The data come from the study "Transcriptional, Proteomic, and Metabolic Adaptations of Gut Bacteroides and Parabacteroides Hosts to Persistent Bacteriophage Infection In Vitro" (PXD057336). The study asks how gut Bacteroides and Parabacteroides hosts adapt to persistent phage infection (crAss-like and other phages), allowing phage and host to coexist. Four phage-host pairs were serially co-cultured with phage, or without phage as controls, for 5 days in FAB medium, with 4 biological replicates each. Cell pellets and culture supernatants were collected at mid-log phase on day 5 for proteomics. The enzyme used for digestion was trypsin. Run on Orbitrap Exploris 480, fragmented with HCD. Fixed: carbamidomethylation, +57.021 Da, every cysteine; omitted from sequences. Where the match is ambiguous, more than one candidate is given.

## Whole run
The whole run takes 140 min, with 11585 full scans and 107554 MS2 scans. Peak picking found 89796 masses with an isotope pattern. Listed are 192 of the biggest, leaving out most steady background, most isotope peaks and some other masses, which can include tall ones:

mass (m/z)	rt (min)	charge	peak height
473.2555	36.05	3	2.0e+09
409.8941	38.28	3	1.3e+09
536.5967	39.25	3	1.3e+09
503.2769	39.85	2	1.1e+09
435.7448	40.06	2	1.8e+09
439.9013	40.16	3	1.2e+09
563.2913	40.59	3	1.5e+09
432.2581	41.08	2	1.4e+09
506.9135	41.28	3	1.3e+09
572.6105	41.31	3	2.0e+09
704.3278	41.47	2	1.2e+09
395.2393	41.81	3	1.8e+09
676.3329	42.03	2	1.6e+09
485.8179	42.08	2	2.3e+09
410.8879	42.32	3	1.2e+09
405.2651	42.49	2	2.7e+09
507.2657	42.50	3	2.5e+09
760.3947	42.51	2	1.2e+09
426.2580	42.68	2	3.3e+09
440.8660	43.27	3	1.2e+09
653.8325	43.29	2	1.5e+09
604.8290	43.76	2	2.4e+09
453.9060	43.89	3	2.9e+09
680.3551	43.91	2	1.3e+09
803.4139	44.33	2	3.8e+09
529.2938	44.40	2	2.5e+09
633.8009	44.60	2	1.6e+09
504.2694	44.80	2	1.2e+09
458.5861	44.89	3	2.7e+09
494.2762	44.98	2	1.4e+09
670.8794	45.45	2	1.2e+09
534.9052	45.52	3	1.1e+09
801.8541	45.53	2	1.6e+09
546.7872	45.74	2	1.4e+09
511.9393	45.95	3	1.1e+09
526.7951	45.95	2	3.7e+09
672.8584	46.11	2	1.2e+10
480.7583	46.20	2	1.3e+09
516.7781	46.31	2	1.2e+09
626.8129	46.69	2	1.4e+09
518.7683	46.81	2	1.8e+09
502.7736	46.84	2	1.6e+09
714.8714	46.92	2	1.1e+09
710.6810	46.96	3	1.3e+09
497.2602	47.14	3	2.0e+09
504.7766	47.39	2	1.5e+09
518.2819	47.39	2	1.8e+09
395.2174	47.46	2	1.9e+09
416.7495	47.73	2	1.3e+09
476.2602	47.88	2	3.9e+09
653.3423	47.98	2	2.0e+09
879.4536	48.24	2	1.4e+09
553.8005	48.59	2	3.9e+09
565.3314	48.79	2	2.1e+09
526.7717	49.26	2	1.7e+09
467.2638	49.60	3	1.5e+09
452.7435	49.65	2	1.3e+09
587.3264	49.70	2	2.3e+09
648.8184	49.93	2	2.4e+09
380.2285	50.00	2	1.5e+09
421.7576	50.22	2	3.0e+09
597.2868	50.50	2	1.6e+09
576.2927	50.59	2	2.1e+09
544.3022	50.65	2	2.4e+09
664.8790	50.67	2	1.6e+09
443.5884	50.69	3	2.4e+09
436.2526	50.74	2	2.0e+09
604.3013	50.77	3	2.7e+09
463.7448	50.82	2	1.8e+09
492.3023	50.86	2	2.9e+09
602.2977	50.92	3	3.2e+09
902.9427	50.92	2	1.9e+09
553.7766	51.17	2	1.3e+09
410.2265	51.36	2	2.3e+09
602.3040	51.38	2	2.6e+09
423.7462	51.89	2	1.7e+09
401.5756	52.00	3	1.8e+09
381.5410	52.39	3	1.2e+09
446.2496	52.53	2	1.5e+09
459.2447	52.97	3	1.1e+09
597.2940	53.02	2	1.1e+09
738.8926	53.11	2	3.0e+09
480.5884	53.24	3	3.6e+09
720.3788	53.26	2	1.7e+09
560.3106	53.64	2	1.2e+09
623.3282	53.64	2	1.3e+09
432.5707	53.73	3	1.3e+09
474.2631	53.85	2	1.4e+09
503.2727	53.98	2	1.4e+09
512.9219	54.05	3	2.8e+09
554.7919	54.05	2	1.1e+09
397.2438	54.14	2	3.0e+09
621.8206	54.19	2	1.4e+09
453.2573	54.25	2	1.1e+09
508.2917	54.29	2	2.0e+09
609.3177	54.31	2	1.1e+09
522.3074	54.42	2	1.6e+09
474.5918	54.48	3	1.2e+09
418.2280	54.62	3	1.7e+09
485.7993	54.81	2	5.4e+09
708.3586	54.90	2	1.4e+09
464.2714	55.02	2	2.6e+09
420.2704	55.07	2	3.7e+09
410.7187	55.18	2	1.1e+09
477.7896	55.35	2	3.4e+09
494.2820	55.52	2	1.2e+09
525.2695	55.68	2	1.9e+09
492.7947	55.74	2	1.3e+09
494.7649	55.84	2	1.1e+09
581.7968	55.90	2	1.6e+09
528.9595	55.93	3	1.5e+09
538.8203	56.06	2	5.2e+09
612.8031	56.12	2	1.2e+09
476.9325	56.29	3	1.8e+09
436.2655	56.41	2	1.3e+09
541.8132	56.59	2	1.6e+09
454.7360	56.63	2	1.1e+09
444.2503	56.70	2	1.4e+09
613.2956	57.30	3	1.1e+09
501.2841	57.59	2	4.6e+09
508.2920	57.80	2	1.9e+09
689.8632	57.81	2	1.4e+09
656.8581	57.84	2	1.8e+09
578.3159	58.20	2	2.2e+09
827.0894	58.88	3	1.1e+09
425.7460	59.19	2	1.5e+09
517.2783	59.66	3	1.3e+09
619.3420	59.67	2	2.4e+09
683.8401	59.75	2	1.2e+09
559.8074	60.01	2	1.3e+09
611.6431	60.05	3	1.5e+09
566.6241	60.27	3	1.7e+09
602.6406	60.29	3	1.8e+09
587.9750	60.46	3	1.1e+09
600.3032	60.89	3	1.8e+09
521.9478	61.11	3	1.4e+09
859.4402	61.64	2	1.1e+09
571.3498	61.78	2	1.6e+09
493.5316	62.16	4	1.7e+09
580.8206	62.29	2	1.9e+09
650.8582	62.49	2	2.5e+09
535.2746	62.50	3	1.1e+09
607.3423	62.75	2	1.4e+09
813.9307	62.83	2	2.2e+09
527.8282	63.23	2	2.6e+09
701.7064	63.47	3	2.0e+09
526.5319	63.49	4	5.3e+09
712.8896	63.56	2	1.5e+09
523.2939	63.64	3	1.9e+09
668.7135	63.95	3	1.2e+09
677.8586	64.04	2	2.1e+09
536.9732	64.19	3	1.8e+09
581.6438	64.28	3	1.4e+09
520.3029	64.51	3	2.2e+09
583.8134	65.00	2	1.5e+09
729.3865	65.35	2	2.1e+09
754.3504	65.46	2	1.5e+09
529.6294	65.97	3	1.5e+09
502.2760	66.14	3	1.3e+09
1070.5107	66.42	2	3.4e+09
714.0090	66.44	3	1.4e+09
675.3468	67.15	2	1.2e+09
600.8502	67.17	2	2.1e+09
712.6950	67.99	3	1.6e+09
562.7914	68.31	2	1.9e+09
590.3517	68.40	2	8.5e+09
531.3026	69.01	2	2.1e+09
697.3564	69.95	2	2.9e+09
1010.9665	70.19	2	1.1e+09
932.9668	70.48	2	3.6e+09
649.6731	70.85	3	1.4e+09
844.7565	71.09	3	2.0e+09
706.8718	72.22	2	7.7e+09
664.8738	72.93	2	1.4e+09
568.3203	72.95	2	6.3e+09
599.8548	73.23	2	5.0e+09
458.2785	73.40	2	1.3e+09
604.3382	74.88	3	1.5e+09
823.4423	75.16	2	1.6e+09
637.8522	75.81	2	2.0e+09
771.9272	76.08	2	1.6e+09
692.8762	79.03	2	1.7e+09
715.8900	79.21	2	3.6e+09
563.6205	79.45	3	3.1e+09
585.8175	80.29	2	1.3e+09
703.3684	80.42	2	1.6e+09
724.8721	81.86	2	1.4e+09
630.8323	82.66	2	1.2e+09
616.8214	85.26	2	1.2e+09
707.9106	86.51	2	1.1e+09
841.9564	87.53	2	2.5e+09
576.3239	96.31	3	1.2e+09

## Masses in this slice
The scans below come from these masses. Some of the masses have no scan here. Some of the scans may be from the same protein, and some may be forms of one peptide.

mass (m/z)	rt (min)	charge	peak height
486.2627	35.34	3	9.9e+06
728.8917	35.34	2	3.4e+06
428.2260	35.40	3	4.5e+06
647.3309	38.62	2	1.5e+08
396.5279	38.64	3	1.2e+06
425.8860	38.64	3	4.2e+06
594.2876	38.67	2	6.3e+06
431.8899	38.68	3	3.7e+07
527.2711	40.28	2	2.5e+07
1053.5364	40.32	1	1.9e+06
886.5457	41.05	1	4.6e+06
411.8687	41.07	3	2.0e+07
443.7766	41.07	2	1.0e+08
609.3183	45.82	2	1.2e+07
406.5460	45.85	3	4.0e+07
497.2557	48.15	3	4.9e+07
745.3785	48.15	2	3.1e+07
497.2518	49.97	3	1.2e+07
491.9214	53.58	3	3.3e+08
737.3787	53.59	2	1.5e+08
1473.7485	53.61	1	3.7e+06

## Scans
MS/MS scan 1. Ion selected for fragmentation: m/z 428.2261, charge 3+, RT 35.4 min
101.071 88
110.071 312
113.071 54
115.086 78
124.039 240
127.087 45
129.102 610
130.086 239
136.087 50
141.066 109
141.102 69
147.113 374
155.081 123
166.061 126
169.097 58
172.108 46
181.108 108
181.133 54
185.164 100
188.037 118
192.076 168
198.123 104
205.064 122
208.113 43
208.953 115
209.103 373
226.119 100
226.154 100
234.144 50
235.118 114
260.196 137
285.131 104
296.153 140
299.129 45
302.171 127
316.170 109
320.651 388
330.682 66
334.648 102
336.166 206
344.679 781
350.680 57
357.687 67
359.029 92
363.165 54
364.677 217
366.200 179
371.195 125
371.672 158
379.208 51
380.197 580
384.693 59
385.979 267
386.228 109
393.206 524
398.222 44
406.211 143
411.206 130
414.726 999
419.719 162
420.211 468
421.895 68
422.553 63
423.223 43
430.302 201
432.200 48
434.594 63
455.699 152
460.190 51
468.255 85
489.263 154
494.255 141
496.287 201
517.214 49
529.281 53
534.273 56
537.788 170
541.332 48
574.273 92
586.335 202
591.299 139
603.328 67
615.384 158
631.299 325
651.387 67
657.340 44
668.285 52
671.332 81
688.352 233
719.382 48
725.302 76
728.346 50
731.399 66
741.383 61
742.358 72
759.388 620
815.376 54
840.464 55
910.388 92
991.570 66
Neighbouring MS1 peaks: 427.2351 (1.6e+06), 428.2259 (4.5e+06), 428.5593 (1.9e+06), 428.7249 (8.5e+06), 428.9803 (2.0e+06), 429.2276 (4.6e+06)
Ions assigned: 147.113 = y1 +K; 260.196 = y2 +I; 430.302 = y4 +GL; 615.384 = y6 +GQ; 840.464 = y9 +D[Dehydrated]GA; 489.263 = y10^2 +H; 537.788 = y11^2 +P; 209.103 = b2 +AH; 299.129 = b6^2; 668.285 = b7 +A; 334.648 = b7^2; 725.302 = b8 +G; 910.388 = b10 +QG; 455.699 = b10^2; 129.102 = y1-H2O; 130.086 = y1-NH3; 541.332 = y5-NH3; 529.281 = y11-NH3^2; 181.108 = a2; 422.553 = precursor-NH3^3; 101.071 = Q immonium; 110.071 = H immonium
Candidates: {"AHPHD[Dehydrated]GAGQGLIK": "85%", "other": "15%"}

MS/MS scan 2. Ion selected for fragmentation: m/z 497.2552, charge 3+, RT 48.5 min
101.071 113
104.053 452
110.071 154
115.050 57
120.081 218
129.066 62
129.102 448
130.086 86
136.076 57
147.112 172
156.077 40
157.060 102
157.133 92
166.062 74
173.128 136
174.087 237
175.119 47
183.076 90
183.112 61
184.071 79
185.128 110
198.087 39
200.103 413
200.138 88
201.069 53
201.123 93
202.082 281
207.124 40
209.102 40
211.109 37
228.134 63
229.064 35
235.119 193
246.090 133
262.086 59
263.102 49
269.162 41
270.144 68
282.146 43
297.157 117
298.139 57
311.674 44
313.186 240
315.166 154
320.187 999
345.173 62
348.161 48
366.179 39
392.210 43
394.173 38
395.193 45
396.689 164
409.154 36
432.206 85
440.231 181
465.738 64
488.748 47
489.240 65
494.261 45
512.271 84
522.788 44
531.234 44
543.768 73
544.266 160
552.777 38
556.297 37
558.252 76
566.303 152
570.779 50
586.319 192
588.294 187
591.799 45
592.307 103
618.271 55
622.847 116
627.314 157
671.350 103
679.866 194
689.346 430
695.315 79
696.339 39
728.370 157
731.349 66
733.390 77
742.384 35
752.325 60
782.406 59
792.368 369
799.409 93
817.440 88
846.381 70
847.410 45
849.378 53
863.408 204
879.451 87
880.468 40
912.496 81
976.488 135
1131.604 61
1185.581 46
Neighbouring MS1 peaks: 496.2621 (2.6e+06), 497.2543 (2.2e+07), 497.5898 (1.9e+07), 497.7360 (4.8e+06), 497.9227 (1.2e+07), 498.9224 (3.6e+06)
Ions assigned: 147.112 = y1 +K; 395.193 = y3 +TM[Oxidation]; 558.252 = y4 +Y; 695.315 = y5 +H; 348.161 = y5^2; 792.368 = y6 +P; 396.689 = y6^2; 863.408 = y7 +A; 432.206 = y7^2; 976.488 = y8 +I; 488.748 = y8^2; 552.777 = y9^2 +Q; 588.294 = y10^2 +A; 202.082 = b2 +NS; 315.166 = b3 +I; 129.102 = y1-H2O; 130.086 = y1-NH3; 494.261 = y4-CH4SO; 728.370 = y6-CH4SO; 799.409 = y7-CH4SO; 846.381 = y7-NH3; 912.496 = y8-CH4SO; 543.768 = y9-H2O^2; 544.266 = y9-NH3^2; 556.297 = y10-CH4SO^2; 184.071 = b2-H2O; 297.157 = b3-H2O; 298.139 = b3-NH3; 174.087 = a2; 313.186 = int IAQ; 101.071 = Q immonium; 104.053 = M immonium; 110.071 = H immonium; 136.076 = Y immonium
Candidates: {"NSIAQIAPHYTM[Oxidation]K": "99%"}

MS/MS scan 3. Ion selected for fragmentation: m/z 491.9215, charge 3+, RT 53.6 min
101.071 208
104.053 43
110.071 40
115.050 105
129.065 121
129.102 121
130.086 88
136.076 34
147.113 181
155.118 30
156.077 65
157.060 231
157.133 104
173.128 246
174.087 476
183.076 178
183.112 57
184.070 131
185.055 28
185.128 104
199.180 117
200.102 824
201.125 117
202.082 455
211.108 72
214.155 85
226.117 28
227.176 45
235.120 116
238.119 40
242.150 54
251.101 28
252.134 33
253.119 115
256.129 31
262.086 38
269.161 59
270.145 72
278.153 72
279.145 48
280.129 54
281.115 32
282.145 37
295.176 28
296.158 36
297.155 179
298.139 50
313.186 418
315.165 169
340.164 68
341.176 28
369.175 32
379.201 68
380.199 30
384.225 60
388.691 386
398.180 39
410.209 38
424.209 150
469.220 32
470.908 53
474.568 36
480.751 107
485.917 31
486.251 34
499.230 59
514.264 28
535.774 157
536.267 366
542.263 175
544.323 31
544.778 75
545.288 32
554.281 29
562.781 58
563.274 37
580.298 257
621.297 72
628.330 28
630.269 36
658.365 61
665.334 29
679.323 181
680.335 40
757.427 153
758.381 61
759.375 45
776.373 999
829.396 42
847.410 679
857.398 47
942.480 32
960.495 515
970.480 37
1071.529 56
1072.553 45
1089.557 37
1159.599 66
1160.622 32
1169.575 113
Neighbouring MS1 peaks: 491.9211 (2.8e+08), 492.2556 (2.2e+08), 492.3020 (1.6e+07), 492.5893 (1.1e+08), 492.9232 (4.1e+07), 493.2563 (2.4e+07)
Relative to scan 2, this peptide measures about 16.00 Da lighter. Recurring here: scan 2's b2, b3 and y1. Shifted by that mass, divided by the ion's charge: that scan's y3 to 379.201, y4 to 542.263, y5 to 679.323, y5^2 to 340.164, y6 to 776.373.
Ions assigned: 147.113 = y1 +K; 278.153 = y2 +M; 379.201 = y3 +T; 542.263 = y4 +Y; 679.323 = y5 +H; 340.164 = y5^2; 776.373 = y6 +P; 388.691 = y6^2; 847.410 = y7 +A; 424.209 = y7^2; 960.495 = y8 +I; 480.751 = y8^2; 544.778 = y9^2 +Q; 1159.599 = y10 +A; 580.298 = y10^2; 202.082 = b2 +NS; 315.165 = b3 +I; 514.264 = b5 +AQ; 129.102 = y1-H2O; 130.086 = y1-NH3; 829.396 = y7-H2O; 942.480 = y8-H2O; 1071.529 = y9-NH3; 535.774 = y9-H2O^2; 536.267 = y9-NH3^2; 628.330 = y11-NH3^2; 184.070 = b2-H2O; 185.055 = b2-NH3; 297.155 = b3-H2O; 298.139 = b3-NH3; 369.175 = b4-NH3; 174.087 = a2; 485.917 = precursor-H2O^3; 486.251 = precursor-NH3^3; 157.133 = int IA-CO; 173.128 = int SI-CO; 183.112 = int SI-H2O; 185.128 = int IA; 200.102 = int AQ; 201.125 = int SI; 214.155 = int QI-CO; 235.120 = int PH; 242.150 = int QI; 313.186 = int IAQ; 384.225 = int AQIA; 398.180 = int PHY; 469.220 = int APHY; 499.230 = int PHYT; 630.269 = int PHYTM; 101.071 = Q immonium; 104.053 = M immonium; 110.071 = H immonium; 136.076 = Y immonium
Candidates: {"NSIAQIAPHYTMK": "99%"}

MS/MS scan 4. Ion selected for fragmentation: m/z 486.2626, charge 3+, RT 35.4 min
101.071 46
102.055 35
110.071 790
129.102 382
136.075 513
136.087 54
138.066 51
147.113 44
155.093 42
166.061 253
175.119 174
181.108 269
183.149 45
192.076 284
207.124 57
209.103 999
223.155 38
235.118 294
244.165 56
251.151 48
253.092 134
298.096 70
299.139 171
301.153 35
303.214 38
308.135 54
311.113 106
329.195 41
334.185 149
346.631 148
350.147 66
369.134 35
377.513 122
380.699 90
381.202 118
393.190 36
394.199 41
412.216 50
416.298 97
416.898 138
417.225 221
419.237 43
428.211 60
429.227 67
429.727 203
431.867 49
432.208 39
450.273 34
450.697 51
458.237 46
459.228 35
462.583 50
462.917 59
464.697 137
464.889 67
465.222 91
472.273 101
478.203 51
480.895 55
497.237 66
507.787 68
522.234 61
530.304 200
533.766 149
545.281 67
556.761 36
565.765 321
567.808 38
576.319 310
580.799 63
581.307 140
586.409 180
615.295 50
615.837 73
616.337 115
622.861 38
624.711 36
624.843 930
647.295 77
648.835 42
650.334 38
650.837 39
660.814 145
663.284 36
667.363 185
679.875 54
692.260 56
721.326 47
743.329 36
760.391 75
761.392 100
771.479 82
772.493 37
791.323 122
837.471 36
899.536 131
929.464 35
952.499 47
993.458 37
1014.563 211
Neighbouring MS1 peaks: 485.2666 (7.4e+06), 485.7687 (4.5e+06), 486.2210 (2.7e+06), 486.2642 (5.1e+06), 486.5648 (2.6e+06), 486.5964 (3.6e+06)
Against scan 1, the neutral mass is about 174.11 Da heavier. The peaks in common include scan 1's b2. Moved by the same mass, divided by the ion's charge: scan 1's y9 to 1014.563 (y10 here), y10^2 to 576.319 (y11^2 here), y11^2 to 624.843 (y12^2 here).
Ions assigned: 175.119 = y1 +R; 303.214 = y2 +K; 416.298 = y3 +I; 586.409 = y5 +GL; 771.479 = y7 +GQ; 899.536 = y9 +GA; 450.273 = y9^2; 1014.563 = y10 +D; 507.787 = y10^2; 576.319 = y11^2 +H; 624.843 = y12^2 +P; 416.898 = y12^3; 462.583 = y13^3 +H; 209.103 = b2 +AH; 308.135 = b6^2; 743.329 = b8 +AG; 464.697 = b10^2 +QG; 567.808 = y11-NH3^2; 615.837 = y12-H2O^2; 616.337 = y12-NH3^2; 181.108 = a2; 350.147 = int PHD; 478.203 = int PHDGA; 101.071 = Q immonium; 110.071 = H immonium; 462.917 = y13^3 M+1
Candidates: {"AHPHDGAGQGLIKR": "99%"}
Apparently also in the isolation window: HCAHDAVHLNAGR, charge 3, m/z 486.57; its peaks: 298.096 = b2; 369.134 = b3; 530.304 = y5; 667.363 = y6; 692.260 = b6; 791.323 = b7; 837.471 = y8; 952.499 = y9

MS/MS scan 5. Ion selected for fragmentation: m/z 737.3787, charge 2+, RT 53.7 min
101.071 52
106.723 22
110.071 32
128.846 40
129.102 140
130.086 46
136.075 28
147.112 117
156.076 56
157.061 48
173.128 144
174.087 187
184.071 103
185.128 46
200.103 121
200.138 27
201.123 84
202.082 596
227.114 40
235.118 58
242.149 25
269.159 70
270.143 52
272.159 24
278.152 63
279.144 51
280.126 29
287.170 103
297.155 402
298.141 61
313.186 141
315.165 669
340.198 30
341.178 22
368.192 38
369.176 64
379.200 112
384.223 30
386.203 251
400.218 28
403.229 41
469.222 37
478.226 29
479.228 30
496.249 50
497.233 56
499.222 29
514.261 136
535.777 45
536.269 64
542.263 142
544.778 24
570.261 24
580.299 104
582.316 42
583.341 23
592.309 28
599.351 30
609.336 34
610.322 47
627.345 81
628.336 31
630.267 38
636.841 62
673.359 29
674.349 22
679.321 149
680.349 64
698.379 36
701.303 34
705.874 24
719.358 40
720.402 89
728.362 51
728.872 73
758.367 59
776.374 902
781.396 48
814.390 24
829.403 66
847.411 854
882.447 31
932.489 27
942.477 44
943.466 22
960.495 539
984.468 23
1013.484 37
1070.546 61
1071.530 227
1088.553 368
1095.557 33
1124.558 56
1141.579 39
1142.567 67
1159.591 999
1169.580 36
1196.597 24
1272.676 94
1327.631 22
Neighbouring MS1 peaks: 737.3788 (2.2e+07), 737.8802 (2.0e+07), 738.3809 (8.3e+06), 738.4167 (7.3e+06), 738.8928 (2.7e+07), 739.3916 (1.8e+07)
The same neutral mass as scan 3, at another charge and at about the same time. The peaks in common include scan 3's y4, y5, y6, y7, y8, y9^2, y10 and y10^2.
Ions assigned: 147.112 = y1 +K; 278.152 = y2 +M; 379.200 = y3 +T; 542.263 = y4 +Y; 679.321 = y5 +H; 776.374 = y6 +P; 847.411 = y7 +A; 960.495 = y8 +I; 1088.553 = y9 +Q; 544.778 = y9^2; 1159.591 = y10 +A; 580.299 = y10^2; 1272.676 = y11 +I; 636.841 = y11^2; 202.082 = b2 +NS; 315.165 = b3 +I; 386.203 = b4 +A; 514.261 = b5 +Q; 627.345 = b6 +I; 698.379 = b7 +A; 932.489 = b9 +PH; 1095.557 = b10 +Y; 1196.597 = b11 +T; 1327.631 = b12 +M; 129.102 = y1-H2O; 130.086 = y1-NH3; 758.367 = y6-H2O; 829.403 = y7-H2O; 942.477 = y8-H2O; 943.466 = y8-NH3; 1070.546 = y9-H2O; 1071.530 = y9-NH3; 535.777 = y9-H2O^2; 536.269 = y9-NH3^2; 1141.579 = y10-H2O; 1142.567 = y10-NH3; 184.071 = b2-H2O; 297.155 = b3-H2O; 298.141 = b3-NH3; 368.192 = b4-H2O; 369.176 = b4-NH3; 496.249 = b5-H2O; 497.233 = b5-NH3; 609.336 = b6-H2O; 610.322 = b6-NH3; 174.087 = a2; 287.170 = a3; 599.351 = a6; 173.128 = int SI-CO; 185.128 = int IA; 200.103 = int AQ; 201.123 = int SI; 235.118 = int PH; 242.149 = int QI; 272.159 = int SIA; 313.186 = int IAQ; 384.223 = int AQIA; 400.218 = int SIAQ; 469.222 = int APHY; 630.267 = int PHYTM; 101.071 = Q immonium; 110.071 = H immonium; 136.075 = Y immonium
Candidates: {"NSIAQIAPHYTMK": "99%"}

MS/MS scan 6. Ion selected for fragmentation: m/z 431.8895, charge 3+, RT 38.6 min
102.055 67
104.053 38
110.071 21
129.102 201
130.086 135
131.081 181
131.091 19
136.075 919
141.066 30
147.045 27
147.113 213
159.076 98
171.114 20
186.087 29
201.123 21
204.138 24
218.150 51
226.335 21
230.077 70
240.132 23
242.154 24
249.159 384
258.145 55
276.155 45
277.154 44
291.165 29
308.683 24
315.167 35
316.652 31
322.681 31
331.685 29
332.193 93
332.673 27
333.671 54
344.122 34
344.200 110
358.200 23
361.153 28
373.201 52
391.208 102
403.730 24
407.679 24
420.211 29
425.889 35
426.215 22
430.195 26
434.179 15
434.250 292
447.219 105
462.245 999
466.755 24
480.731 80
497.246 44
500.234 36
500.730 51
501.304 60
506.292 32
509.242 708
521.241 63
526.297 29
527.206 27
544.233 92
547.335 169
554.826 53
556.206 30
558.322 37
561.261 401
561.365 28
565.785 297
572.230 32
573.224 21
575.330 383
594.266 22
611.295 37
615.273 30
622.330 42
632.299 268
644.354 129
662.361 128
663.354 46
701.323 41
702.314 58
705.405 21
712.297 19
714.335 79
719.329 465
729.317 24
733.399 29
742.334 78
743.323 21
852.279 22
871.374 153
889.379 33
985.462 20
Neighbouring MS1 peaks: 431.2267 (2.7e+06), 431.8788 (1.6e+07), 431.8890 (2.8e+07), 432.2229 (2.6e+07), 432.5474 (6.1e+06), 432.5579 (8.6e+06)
Ions assigned: 147.113 = y1 +K; 218.150 = y2 +A; 332.193 = y3 +N; 447.219 = y4 +D; 561.261 = y5 +N; 632.299 = y6 +A; 316.652 = y6^2; 719.329 = y7 +S; 391.208 = b3 +RFS; 462.245 = b4 +A; 575.330 = b5 +L; 662.361 = b6 +S; 331.685 = b6^2; 733.399 = b7 +A; 129.102 = y1-H2O; 130.086 = y1-NH3; 201.123 = y2-NH3; 315.167 = y3-NH3; 430.195 = y4-NH3; 544.233 = y5-NH3; 615.273 = y6-NH3; 701.323 = y7-H2O; 373.201 = b3-H2O; 644.354 = b6-H2O; 322.681 = b6-H2O^2; 358.200 = b7-H2O^2; 434.250 = a4; 547.335 = a5; 705.405 = a7; 425.889 = precursor-H2O^3; 426.215 = precursor-NH3^3; 131.081 = int SA-CO; 141.066 = int SA-H2O; 159.076 = int SA; 186.087 = int AN; 230.077 = int ND; 344.122 = int NDN; 131.091 = y1-NH3 M+1
Candidates: {"RFSALSANDNAK": "99%"}

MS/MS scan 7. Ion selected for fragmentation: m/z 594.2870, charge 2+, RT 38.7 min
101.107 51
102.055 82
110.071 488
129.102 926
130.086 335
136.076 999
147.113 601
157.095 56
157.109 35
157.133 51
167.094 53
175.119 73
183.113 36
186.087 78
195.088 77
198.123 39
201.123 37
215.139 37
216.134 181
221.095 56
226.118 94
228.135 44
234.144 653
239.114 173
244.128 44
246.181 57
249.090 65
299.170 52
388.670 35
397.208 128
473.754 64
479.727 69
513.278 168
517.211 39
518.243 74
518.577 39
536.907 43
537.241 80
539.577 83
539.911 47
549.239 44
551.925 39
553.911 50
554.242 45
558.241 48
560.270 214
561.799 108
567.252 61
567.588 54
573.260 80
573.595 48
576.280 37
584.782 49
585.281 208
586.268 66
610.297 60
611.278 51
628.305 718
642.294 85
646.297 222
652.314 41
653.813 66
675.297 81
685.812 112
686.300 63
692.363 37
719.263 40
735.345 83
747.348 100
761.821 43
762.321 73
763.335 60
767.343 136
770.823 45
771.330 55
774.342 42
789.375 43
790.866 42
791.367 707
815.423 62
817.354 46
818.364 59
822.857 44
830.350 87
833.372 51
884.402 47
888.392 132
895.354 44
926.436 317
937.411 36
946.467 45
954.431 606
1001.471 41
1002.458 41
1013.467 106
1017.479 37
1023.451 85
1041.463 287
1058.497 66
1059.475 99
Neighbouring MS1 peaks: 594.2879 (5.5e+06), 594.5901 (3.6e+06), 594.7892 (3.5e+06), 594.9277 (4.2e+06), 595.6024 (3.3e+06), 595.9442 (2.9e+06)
Ions assigned: 147.113 = y1 +K; 234.144 = y2 +S; 397.208 = y3 +Y; 560.270 = y4 +Y; 675.297 = y5 +D; 513.278 = b4; 628.305 = b5 +D; 791.367 = b6 +Y; 954.431 = b7 +Y; 1041.463 = b8 +S; 129.102 = y1-H2O; 130.086 = y1-NH3; 216.134 = y2-H2O; 610.297 = b5-H2O; 611.278 = b5-NH3; 774.342 = b6-NH3; 937.411 = b7-NH3; 1023.451 = b8-H2O; 926.436 = a7; 1013.467 = a8; 585.281 = precursor-H2O^2; 101.107 = K immonium; 136.076 = Y immonium
Candidates: {"RQLDDYYSK": "99%"}

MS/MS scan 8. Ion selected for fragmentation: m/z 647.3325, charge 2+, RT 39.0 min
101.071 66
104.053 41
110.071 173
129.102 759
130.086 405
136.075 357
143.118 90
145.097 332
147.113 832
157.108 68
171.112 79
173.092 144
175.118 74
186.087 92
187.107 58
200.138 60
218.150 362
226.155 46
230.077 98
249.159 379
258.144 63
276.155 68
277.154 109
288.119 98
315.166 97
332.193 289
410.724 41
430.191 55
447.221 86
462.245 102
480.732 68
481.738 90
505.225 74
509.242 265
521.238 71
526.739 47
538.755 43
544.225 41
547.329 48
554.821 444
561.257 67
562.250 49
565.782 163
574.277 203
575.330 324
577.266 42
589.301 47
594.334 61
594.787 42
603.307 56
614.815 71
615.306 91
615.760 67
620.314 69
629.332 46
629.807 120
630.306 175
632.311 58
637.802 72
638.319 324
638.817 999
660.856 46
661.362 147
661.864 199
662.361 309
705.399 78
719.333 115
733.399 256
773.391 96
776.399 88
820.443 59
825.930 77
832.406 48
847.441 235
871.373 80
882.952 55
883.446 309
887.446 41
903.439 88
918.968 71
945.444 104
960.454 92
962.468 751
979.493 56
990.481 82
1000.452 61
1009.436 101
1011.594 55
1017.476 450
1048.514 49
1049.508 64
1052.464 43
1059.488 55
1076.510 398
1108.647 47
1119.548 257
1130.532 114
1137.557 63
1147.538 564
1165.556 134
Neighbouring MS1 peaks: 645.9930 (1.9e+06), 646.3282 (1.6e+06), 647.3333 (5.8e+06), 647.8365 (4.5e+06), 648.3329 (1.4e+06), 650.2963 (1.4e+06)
Same neutral mass as scan 6, in a different charge state and at about the same time. Recurring here: that scan's b6, b7, y1, y2, y3, y4, y5 and y7.
Ions assigned: 147.113 = y1 +K; 218.150 = y2 +A; 332.193 = y3 +N; 447.221 = y4 +D; 561.257 = y5 +N; 719.333 = y7 +SA; 832.406 = y8 +L; 990.481 = y10 +SA; 1137.557 = y11 +F; 462.245 = b4; 575.330 = b5 +L; 662.361 = b6 +S; 733.399 = b7 +A; 847.441 = b8 +N; 962.468 = b9 +D; 481.738 = b9^2; 1076.510 = b10 +N; 538.755 = b10^2; 1147.538 = b11 +A; 574.277 = b11^2; 129.102 = y1-H2O; 130.086 = y1-NH3; 200.138 = y2-H2O; 315.166 = y3-NH3; 430.191 = y4-NH3; 1119.548 = y11-H2O; 945.444 = b9-NH3; 1059.488 = b10-NH3; 1130.532 = b11-NH3; 705.399 = a7; 1048.514 = a10; 638.319 = precursor-H2O^2; 638.817 = precursor-NH3^2; 186.087 = int AN; 230.077 = int ND
Candidates: {"RFSALSANDNAK": "99%"}
Apparently also in the isolation window: YLGPARDNMEK, charge 2, m/z 647.31; its peaks: 276.155 = y2; 277.154 = b2; 521.238 = y4; 773.391 = b7; 960.454 = y8; 1017.476 = y9

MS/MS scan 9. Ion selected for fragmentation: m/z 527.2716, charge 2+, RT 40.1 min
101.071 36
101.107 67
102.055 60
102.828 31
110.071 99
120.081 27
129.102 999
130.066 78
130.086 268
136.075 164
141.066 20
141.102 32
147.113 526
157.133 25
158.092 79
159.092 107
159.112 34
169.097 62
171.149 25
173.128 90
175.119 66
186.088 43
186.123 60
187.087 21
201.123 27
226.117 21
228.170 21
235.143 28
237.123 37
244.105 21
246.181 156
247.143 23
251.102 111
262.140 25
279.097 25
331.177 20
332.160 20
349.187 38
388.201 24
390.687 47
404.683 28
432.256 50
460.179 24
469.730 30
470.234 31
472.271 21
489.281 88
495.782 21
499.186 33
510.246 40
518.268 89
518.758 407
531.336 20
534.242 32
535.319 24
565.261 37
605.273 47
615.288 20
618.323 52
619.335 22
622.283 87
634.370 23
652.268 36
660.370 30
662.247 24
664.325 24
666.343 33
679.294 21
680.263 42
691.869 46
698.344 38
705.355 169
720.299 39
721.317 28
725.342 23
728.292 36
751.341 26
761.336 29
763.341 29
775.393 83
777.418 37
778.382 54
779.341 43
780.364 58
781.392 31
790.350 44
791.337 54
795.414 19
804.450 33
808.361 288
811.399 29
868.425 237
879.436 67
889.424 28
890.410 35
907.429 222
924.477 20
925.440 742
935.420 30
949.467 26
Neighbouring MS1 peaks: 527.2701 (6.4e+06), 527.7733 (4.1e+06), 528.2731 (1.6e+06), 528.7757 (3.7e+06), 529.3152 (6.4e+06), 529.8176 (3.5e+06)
Ions assigned: 147.113 = y1 +K; 246.181 = y2 +V; 432.256 = y3 +W; 489.281 = y4 +G; 618.323 = y5 +E; 705.355 = y6 +S; 868.425 = y7 +Y; 925.440 = y8 +G; 186.123 = b2 +KG; 349.187 = b3 +Y; 565.261 = b5 +SE; 622.283 = b6 +G; 808.361 = b7 +W; 404.683 = b7^2; 907.429 = b8 +V; 129.102 = y1-H2O; 130.086 = y1-NH3; 228.170 = y2-H2O; 169.097 = b2-NH3; 331.177 = b3-H2O; 332.160 = b3-NH3; 790.350 = b7-H2O; 791.337 = b7-NH3; 889.424 = b8-H2O; 890.410 = b8-NH3; 101.107 = a1; 780.364 = a7; 879.436 = a8; 518.268 = precursor-H2O^2; 518.758 = precursor-NH3^2; 251.102 = int YS; 460.179 = int SEGW; 102.055 = E immonium; 136.075 = Y immonium; 159.092 = W immonium
Candidates: {"KGYSEGWVK": "99%"}

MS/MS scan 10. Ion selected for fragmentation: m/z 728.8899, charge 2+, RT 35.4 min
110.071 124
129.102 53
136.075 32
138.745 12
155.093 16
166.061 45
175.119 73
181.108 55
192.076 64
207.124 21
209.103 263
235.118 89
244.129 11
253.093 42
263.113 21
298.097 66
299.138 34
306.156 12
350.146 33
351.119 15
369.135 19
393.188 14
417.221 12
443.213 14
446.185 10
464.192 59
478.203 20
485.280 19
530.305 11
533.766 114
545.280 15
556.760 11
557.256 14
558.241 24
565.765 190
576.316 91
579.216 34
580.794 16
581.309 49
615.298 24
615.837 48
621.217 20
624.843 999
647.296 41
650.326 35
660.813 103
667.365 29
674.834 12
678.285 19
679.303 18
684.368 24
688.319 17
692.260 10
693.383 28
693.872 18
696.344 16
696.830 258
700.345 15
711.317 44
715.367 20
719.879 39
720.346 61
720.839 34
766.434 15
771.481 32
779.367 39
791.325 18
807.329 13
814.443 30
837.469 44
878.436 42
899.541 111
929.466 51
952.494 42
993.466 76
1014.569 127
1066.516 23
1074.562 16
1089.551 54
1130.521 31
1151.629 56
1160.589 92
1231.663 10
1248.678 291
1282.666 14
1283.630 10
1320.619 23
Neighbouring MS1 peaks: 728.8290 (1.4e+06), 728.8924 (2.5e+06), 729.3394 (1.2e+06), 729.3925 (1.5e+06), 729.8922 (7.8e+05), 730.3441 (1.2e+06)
The same neutral mass as scan 4, at another charge and at about the same time. Shared peaks include scan 4's b2, y1, y7, y9, y10, y11^2 and y12^2.
Ions assigned: 175.119 = y1 +R; 771.481 = y7; 899.541 = y9 +GA; 1014.569 = y10 +D; 1151.629 = y11 +H; 576.316 = y11^2; 1248.678 = y12 +P; 624.843 = y12^2; 209.103 = b2 +AH; 306.156 = b3 +P; 443.213 = b4 +H; 558.241 = b5 +D; 1282.666 = b13; 1231.663 = y12-NH3; 615.837 = y12-H2O^2; 684.368 = y13-H2O^2; 181.108 = a2; 719.879 = precursor-H2O^2; 207.124 = int HP-CO; 235.118 = int HP; 253.093 = int HD; 350.146 = int PHD; 478.203 = int PHDGA; 110.071 = H immonium
Candidates: {"AHPHDGAGQGLIKR": "99%"}
Apparently also in the isolation window: YYHDVEKEAM[Oxidation]R, charge 2, m/z 728.83; its peaks: 393.188 = y3; 464.192 = b3; 579.216 = b4; 650.326 = y5; 678.285 = b5; 779.367 = y6; 807.329 = b6; 878.436 = y7; 993.466 = y8; 1130.521 = y9

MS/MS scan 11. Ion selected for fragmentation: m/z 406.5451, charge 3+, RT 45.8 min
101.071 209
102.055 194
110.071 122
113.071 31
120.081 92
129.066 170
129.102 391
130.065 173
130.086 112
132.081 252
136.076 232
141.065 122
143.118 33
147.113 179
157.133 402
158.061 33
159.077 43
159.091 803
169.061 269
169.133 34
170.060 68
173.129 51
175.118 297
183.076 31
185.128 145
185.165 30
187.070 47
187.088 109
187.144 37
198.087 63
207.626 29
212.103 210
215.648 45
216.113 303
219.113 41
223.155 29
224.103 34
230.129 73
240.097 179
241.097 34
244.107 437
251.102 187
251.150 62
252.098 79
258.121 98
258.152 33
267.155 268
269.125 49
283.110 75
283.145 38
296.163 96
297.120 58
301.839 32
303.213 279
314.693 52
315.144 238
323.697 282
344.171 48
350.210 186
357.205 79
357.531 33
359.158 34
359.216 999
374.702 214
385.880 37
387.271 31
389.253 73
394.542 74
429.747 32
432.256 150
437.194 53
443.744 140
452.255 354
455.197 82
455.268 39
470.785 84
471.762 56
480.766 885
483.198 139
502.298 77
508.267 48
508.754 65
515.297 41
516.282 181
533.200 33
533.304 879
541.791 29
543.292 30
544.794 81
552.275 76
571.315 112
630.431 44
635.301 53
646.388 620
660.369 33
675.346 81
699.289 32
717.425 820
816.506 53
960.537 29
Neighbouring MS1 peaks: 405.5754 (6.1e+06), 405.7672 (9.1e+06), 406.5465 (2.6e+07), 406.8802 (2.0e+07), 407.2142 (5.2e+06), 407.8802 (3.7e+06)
Ions assigned: 175.118 = y1 +R; 303.213 = y2 +K; 432.256 = y3 +E; 533.304 = y4 +T; 267.155 = y4^2; 646.388 = y5 +L; 323.697 = y5^2; 717.425 = y6 +A; 359.216 = y6^2; 452.255 = y7^2 +W; 480.766 = y8^2 +G; 516.282 = y9^2 +A; 544.794 = y10^2 +G; 187.070 = b2 +EG; 207.626 = y3-H2O^2; 515.297 = y4-H2O; 258.152 = y4-H2O^2; 314.693 = y5-H2O^2; 350.210 = y6-H2O^2; 443.744 = y7-NH3^2; 471.762 = y8-H2O^2; 169.061 = b2-H2O; 240.097 = b3-H2O; 297.120 = b4-H2O; 483.198 = b5-H2O; 102.055 = a1; 159.077 = a2; 101.071 = int GA-CO; 129.066 = int GA; 157.133 = int AL-CO; 185.128 = int AL; 216.113 = int GW-CO; 230.129 = int WA-CO; 244.107 = int GW; 258.121 = int WA; 315.144 = int AGW; 159.091 = W immonium
Candidates: {"EGAGWALTEKR": "99%"}

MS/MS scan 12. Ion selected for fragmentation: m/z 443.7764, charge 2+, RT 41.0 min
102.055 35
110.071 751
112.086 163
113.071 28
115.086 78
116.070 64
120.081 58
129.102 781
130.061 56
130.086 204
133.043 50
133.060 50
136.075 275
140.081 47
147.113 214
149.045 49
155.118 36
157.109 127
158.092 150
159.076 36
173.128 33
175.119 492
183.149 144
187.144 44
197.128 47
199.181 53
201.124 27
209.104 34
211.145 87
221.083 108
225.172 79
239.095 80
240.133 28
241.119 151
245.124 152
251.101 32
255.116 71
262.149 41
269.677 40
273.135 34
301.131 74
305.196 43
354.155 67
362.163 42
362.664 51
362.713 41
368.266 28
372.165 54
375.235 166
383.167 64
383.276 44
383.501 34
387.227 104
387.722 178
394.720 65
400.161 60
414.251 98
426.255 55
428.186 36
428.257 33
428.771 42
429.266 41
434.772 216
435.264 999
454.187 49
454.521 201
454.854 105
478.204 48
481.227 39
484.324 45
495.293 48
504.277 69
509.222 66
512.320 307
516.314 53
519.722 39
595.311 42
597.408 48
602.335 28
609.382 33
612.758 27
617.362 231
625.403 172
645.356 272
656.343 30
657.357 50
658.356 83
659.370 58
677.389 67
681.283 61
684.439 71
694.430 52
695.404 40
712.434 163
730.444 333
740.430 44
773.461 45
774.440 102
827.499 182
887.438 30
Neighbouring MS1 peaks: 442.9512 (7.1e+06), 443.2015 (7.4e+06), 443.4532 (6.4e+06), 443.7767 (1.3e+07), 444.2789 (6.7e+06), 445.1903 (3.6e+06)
Ions assigned: 175.119 = y1 +R; 262.149 = y2 +S; 375.235 = y3 +I; 504.277 = y4 +E; 617.362 = y5 +I; 730.444 = y6 +I; 383.276 = b3 +RII; 512.320 = b4 +E; 625.403 = b5 +I; 712.434 = b6 +S; 157.109 = y1-H2O; 158.092 = y1-NH3; 245.124 = y2-NH3; 495.293 = b4-NH3; 694.430 = b6-H2O; 695.404 = b6-NH3; 484.324 = a4; 597.408 = a5; 684.439 = a6; 434.772 = precursor-H2O^2; 435.264 = precursor-NH3^2; 102.055 = E immonium; 112.086 = R-NH3 immonium
Candidates: {"RIIEISR": "99%"}

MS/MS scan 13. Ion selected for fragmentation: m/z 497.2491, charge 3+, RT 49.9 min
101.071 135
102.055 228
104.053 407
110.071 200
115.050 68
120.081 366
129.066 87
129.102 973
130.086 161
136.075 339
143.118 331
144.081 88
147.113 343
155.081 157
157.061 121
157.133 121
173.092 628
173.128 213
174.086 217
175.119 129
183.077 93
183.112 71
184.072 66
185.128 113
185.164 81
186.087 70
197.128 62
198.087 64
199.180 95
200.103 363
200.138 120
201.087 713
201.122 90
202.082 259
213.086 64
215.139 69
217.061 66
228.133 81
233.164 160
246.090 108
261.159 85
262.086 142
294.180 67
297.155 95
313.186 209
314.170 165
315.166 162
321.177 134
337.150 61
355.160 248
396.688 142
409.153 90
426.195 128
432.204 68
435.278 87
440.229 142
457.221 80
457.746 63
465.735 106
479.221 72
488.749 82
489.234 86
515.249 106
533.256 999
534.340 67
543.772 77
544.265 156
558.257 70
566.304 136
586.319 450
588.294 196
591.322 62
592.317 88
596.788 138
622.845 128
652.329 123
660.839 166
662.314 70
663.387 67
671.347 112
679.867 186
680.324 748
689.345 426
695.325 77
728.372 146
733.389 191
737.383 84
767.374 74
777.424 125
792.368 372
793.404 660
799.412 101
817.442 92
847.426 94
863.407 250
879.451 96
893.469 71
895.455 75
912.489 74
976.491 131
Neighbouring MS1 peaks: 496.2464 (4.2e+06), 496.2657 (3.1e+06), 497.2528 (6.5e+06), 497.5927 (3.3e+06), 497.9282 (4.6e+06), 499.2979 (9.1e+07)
The same precursor as scan 2. Shared peaks include scan 2's y4, y6, y6^2, y7, y7^2, y8, y8^2 and y10^2.
Ions assigned: 147.113 = y1 +K; 558.257 = y4 +YTM[Oxidation]; 792.368 = y6 +PH; 396.688 = y6^2; 863.407 = y7 +A; 432.204 = y7^2; 976.491 = y8 +I; 488.749 = y8^2; 588.294 = y10^2 +AQ; 202.082 = b2 +NS; 315.166 = b3 +I; 129.102 = y1-H2O; 130.086 = y1-NH3; 728.372 = y6-CH4SO; 799.412 = y7-CH4SO; 912.489 = y8-CH4SO; 543.772 = y9-H2O^2; 544.265 = y9-NH3^2; 184.072 = b2-H2O; 297.155 = b3-H2O; 777.424 = b8-H2O; 457.746 = b9-H2O^2; 174.086 = a2; 313.186 = int IAQ; 101.071 = Q immonium; 104.053 = M immonium; 110.071 = H immonium; 136.075 = Y immonium
Candidates: {"NSIAQIAPHYTM[Oxidation]K": "90%"}

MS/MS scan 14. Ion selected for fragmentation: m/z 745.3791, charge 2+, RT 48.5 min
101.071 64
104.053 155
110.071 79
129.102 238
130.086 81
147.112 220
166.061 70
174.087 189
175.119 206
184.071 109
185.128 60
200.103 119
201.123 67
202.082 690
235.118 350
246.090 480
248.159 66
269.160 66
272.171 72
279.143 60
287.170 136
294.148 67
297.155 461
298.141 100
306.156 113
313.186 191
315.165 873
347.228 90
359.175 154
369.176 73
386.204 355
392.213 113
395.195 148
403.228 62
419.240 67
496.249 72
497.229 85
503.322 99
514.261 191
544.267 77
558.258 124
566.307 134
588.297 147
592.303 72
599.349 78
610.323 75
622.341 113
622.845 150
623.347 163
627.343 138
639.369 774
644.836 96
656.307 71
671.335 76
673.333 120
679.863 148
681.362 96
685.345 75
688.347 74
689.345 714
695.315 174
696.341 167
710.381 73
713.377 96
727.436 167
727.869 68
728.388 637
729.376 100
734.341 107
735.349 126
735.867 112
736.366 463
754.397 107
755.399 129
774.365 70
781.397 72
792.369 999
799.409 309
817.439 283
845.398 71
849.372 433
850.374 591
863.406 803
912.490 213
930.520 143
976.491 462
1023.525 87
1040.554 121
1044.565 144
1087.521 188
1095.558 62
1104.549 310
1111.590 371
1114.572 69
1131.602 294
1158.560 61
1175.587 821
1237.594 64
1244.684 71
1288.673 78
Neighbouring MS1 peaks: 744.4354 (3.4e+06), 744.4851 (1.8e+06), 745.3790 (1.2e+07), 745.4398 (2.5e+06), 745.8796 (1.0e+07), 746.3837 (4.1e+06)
Same neutral mass as scan 2, in a different charge state and at about the same time. Shared peaks include scan 2's y1, y3, y4, y5, y6, y7, y8 and y10^2.
Ions assigned: 147.112 = y1 +K; 294.148 = y2 +M[Oxidation]; 395.195 = y3 +T; 558.258 = y4 +Y; 695.315 = y5 +H; 792.369 = y6 +P; 863.406 = y7 +A; 976.491 = y8 +I; 1104.549 = y9 +Q; 1175.587 = y10 +A; 588.297 = y10^2; 1288.673 = y11 +I; 644.836 = y11^2; 688.347 = y12^2 +S; 202.082 = b2 +NS; 315.165 = b3 +I; 386.204 = b4 +A; 514.261 = b5 +Q; 627.343 = b6 +I; 1095.558 = b10; 129.102 = y1-H2O; 130.086 = y1-NH3; 774.365 = y6-H2O; 799.409 = y7-CH4SO; 845.398 = y7-H2O; 912.490 = y8-CH4SO; 1040.554 = y9-CH4SO; 1087.521 = y9-NH3; 544.267 = y9-NH3^2; 1111.590 = y10-CH4SO; 1158.560 = y10-NH3; 184.071 = b2-H2O; 297.155 = b3-H2O; 298.141 = b3-NH3; 369.176 = b4-NH3; 496.249 = b5-H2O; 497.229 = b5-NH3; 610.323 = b6-NH3; 681.362 = b7-NH3; 174.087 = a2; 287.170 = a3; 599.349 = a6; 713.377 = precursor-CH4SO^2; 736.366 = precursor-H2O^2; 185.128 = int IA; 200.103 = int AQ; 201.123 = int SI; 235.118 = int PH; 306.156 = int APH; 313.186 = int IAQ; 419.240 = int IAPH; 101.071 = Q immonium; 104.053 = M immonium; 110.071 = H immonium
Candidates: {"NSIAQIAPHYTM[Oxidation]K": "99%"}

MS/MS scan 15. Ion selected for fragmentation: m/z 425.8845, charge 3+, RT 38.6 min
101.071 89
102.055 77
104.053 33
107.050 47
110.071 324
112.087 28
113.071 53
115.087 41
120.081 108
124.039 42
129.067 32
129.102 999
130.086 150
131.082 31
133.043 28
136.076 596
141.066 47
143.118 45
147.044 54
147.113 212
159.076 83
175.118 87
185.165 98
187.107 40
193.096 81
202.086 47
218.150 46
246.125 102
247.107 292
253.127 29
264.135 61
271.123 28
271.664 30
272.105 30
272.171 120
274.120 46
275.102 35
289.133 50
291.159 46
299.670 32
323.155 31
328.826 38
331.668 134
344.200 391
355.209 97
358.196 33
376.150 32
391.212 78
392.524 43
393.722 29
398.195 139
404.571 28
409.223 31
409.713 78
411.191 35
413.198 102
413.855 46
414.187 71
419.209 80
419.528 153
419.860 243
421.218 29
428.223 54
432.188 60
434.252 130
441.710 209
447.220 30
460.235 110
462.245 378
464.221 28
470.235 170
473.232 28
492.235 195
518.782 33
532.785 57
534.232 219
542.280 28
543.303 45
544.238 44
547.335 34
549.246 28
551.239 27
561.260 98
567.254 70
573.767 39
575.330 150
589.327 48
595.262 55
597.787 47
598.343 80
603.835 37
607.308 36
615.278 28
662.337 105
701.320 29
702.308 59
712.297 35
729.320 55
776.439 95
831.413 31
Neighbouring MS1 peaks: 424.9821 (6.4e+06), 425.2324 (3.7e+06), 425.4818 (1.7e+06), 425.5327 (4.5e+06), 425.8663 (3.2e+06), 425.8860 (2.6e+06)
Compared with scan 6, the neutral mass is about 18.02 Da lighter. The peaks in common include that scan's b3, b4, b5, y1, y2, y4 and y5. Moved by the same mass: scan 6's y7 to 701.320.
Ions assigned: 147.113 = y1 +K; 218.150 = y2 +A; 447.220 = y4 +DN; 561.260 = y5 +N; 701.320 = y7 +S[Dehydrated]A; 391.212 = b3 +RFS; 462.245 = b4 +A; 575.330 = b5 +L; 358.196 = b7^2 +S[Dehydrated]A; 129.102 = y1-H2O; 130.086 = y1-NH3; 544.238 = y5-NH3; 615.278 = y6-NH3; 464.221 = b9-NH3^2; 434.252 = a4; 547.335 = a5; 112.087 = R-NH3 immonium; 120.081 = F immonium
Candidates: {"RFSALS[Dehydrated]ANDNAK": "90%"}

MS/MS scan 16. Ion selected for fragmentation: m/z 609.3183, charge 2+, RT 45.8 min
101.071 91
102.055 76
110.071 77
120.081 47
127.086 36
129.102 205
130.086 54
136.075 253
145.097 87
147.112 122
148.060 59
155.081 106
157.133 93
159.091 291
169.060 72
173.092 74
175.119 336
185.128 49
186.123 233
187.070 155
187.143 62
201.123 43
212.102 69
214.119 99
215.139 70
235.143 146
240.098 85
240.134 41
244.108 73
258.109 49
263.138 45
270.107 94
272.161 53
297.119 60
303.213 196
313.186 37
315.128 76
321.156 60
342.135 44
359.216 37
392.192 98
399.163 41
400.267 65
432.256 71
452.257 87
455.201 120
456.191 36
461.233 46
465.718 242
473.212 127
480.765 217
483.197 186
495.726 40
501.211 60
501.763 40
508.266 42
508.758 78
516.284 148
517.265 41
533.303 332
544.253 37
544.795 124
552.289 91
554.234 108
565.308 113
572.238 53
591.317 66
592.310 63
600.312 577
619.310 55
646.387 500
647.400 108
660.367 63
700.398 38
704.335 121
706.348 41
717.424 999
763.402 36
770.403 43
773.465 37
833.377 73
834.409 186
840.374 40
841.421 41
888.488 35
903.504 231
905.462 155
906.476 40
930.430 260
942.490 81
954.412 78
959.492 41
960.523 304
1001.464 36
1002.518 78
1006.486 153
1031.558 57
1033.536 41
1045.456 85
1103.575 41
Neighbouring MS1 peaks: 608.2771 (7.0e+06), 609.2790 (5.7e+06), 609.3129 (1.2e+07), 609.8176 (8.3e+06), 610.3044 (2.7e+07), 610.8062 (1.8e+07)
Same neutral mass as scan 11, in a different charge state and at about the same time. Shared peaks include that scan's y4, y5, y6, y6^2, y7^2, y8^2, y9^2 and y10^2.
Ions assigned: 175.119 = y1 +R; 303.213 = y2 +K; 432.256 = y3 +E; 533.303 = y4 +T; 646.387 = y5 +L; 717.424 = y6 +A; 359.216 = y6^2; 903.504 = y7 +W; 452.257 = y7^2; 960.523 = y8 +G; 480.765 = y8^2; 1031.558 = y9 +A; 516.284 = y9^2; 544.795 = y10^2 +G; 187.070 = b2 +EG; 258.109 = b3 +A; 315.128 = b4 +G; 501.211 = b5 +W; 700.398 = y6-NH3; 169.060 = b2-H2O; 240.098 = b3-H2O; 297.119 = b4-H2O; 483.197 = b5-H2O; 554.234 = b6-H2O; 102.055 = a1; 473.212 = a5; 600.312 = precursor-H2O^2; 157.133 = int AL-CO; 185.128 = int AL; 187.143 = int LT-CO; 215.139 = int LT; 244.108 = int GW; 159.091 = W immonium
Candidates: {"EGAGWALTEKR": "99%"}
Apparently also in the isolation window: ATDPEGWAQDK, charge 2, m/z 609.27; its peaks: 147.112 = y1; 173.092 = b2; 461.233 = y4; 704.335 = y6; 833.377 = y7; 930.430 = y8; 1045.456 = y9

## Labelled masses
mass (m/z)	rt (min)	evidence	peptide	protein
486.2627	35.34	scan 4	AHPHDGAGQGLIKR	Glycosyltransferase family 1 protein (A0A415MUV1)
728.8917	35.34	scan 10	AHPHDGAGQGLIKR	Glycosyltransferase family 1 protein (A0A415MUV1)
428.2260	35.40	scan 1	AHPHD[Dehydrated]GAGQGLIK	Glycosyltransferase family 1 protein (A0A415MUV1)
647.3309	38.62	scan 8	RFSALSANDNAK	Glycosyltransferase family 1 protein (A0A415MUV1)
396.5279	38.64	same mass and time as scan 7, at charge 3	RQLDDYYSK	Glycosyltransferase family 1 protein (A0A415MUV1)
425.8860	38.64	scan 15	RFSALS[Dehydrated]ANDNAK	Glycosyltransferase family 1 protein (A0A415MUV1)
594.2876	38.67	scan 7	RQLDDYYSK	Glycosyltransferase family 1 protein (A0A415MUV1)
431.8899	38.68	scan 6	RFSALSANDNAK	Glycosyltransferase family 1 protein (A0A415MUV1)
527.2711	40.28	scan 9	KGYSEGWVK	Glycosyltransferase family 1 protein (A0A415MUV1)
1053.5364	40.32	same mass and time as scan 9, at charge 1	KGYSEGWVK	Glycosyltransferase family 1 protein (A0A415MUV1)
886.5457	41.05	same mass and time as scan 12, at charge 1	RIIEISR	Glycosyltransferase family 1 protein (A0A415MUV1)
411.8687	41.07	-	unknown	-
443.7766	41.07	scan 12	RIIEISR	Glycosyltransferase family 1 protein (A0A415MUV1)
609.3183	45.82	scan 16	EGAGWALTEKR	Glycosyltransferase family 1 protein (A0A415MUV1)
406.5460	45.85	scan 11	EGAGWALTEKR	Glycosyltransferase family 1 protein (A0A415MUV1)
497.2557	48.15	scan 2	NSIAQIAPHYTM[Oxidation]K	Glycosyltransferase family 1 protein (A0A415MUV1)
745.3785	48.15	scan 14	NSIAQIAPHYTM[Oxidation]K	Glycosyltransferase family 1 protein (A0A415MUV1)
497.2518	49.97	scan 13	NSIAQIAPHYTM[Oxidation]K	Glycosyltransferase family 1 protein (A0A415MUV1)
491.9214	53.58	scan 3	NSIAQIAPHYTMK	Glycosyltransferase family 1 protein (A0A415MUV1)
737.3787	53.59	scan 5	NSIAQIAPHYTMK	Glycosyltransferase family 1 protein (A0A415MUV1)
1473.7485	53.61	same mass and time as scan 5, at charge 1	NSIAQIAPHYTMK	Glycosyltransferase family 1 protein (A0A415MUV1)

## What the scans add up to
- Scans 1, 2, 3, 4, 5, 6, 7, 8, 9, 10, 11, 12, 13, 14, 15 and 16: 8 peptides of Glycosyltransferase family 1 protein (DWZ95_22955, A0A415MUV1, Bacteroides intestinalis). These scans cover residues 543-562, 630-640, 674-682, 686-707 and 715-726 of its 854 residues.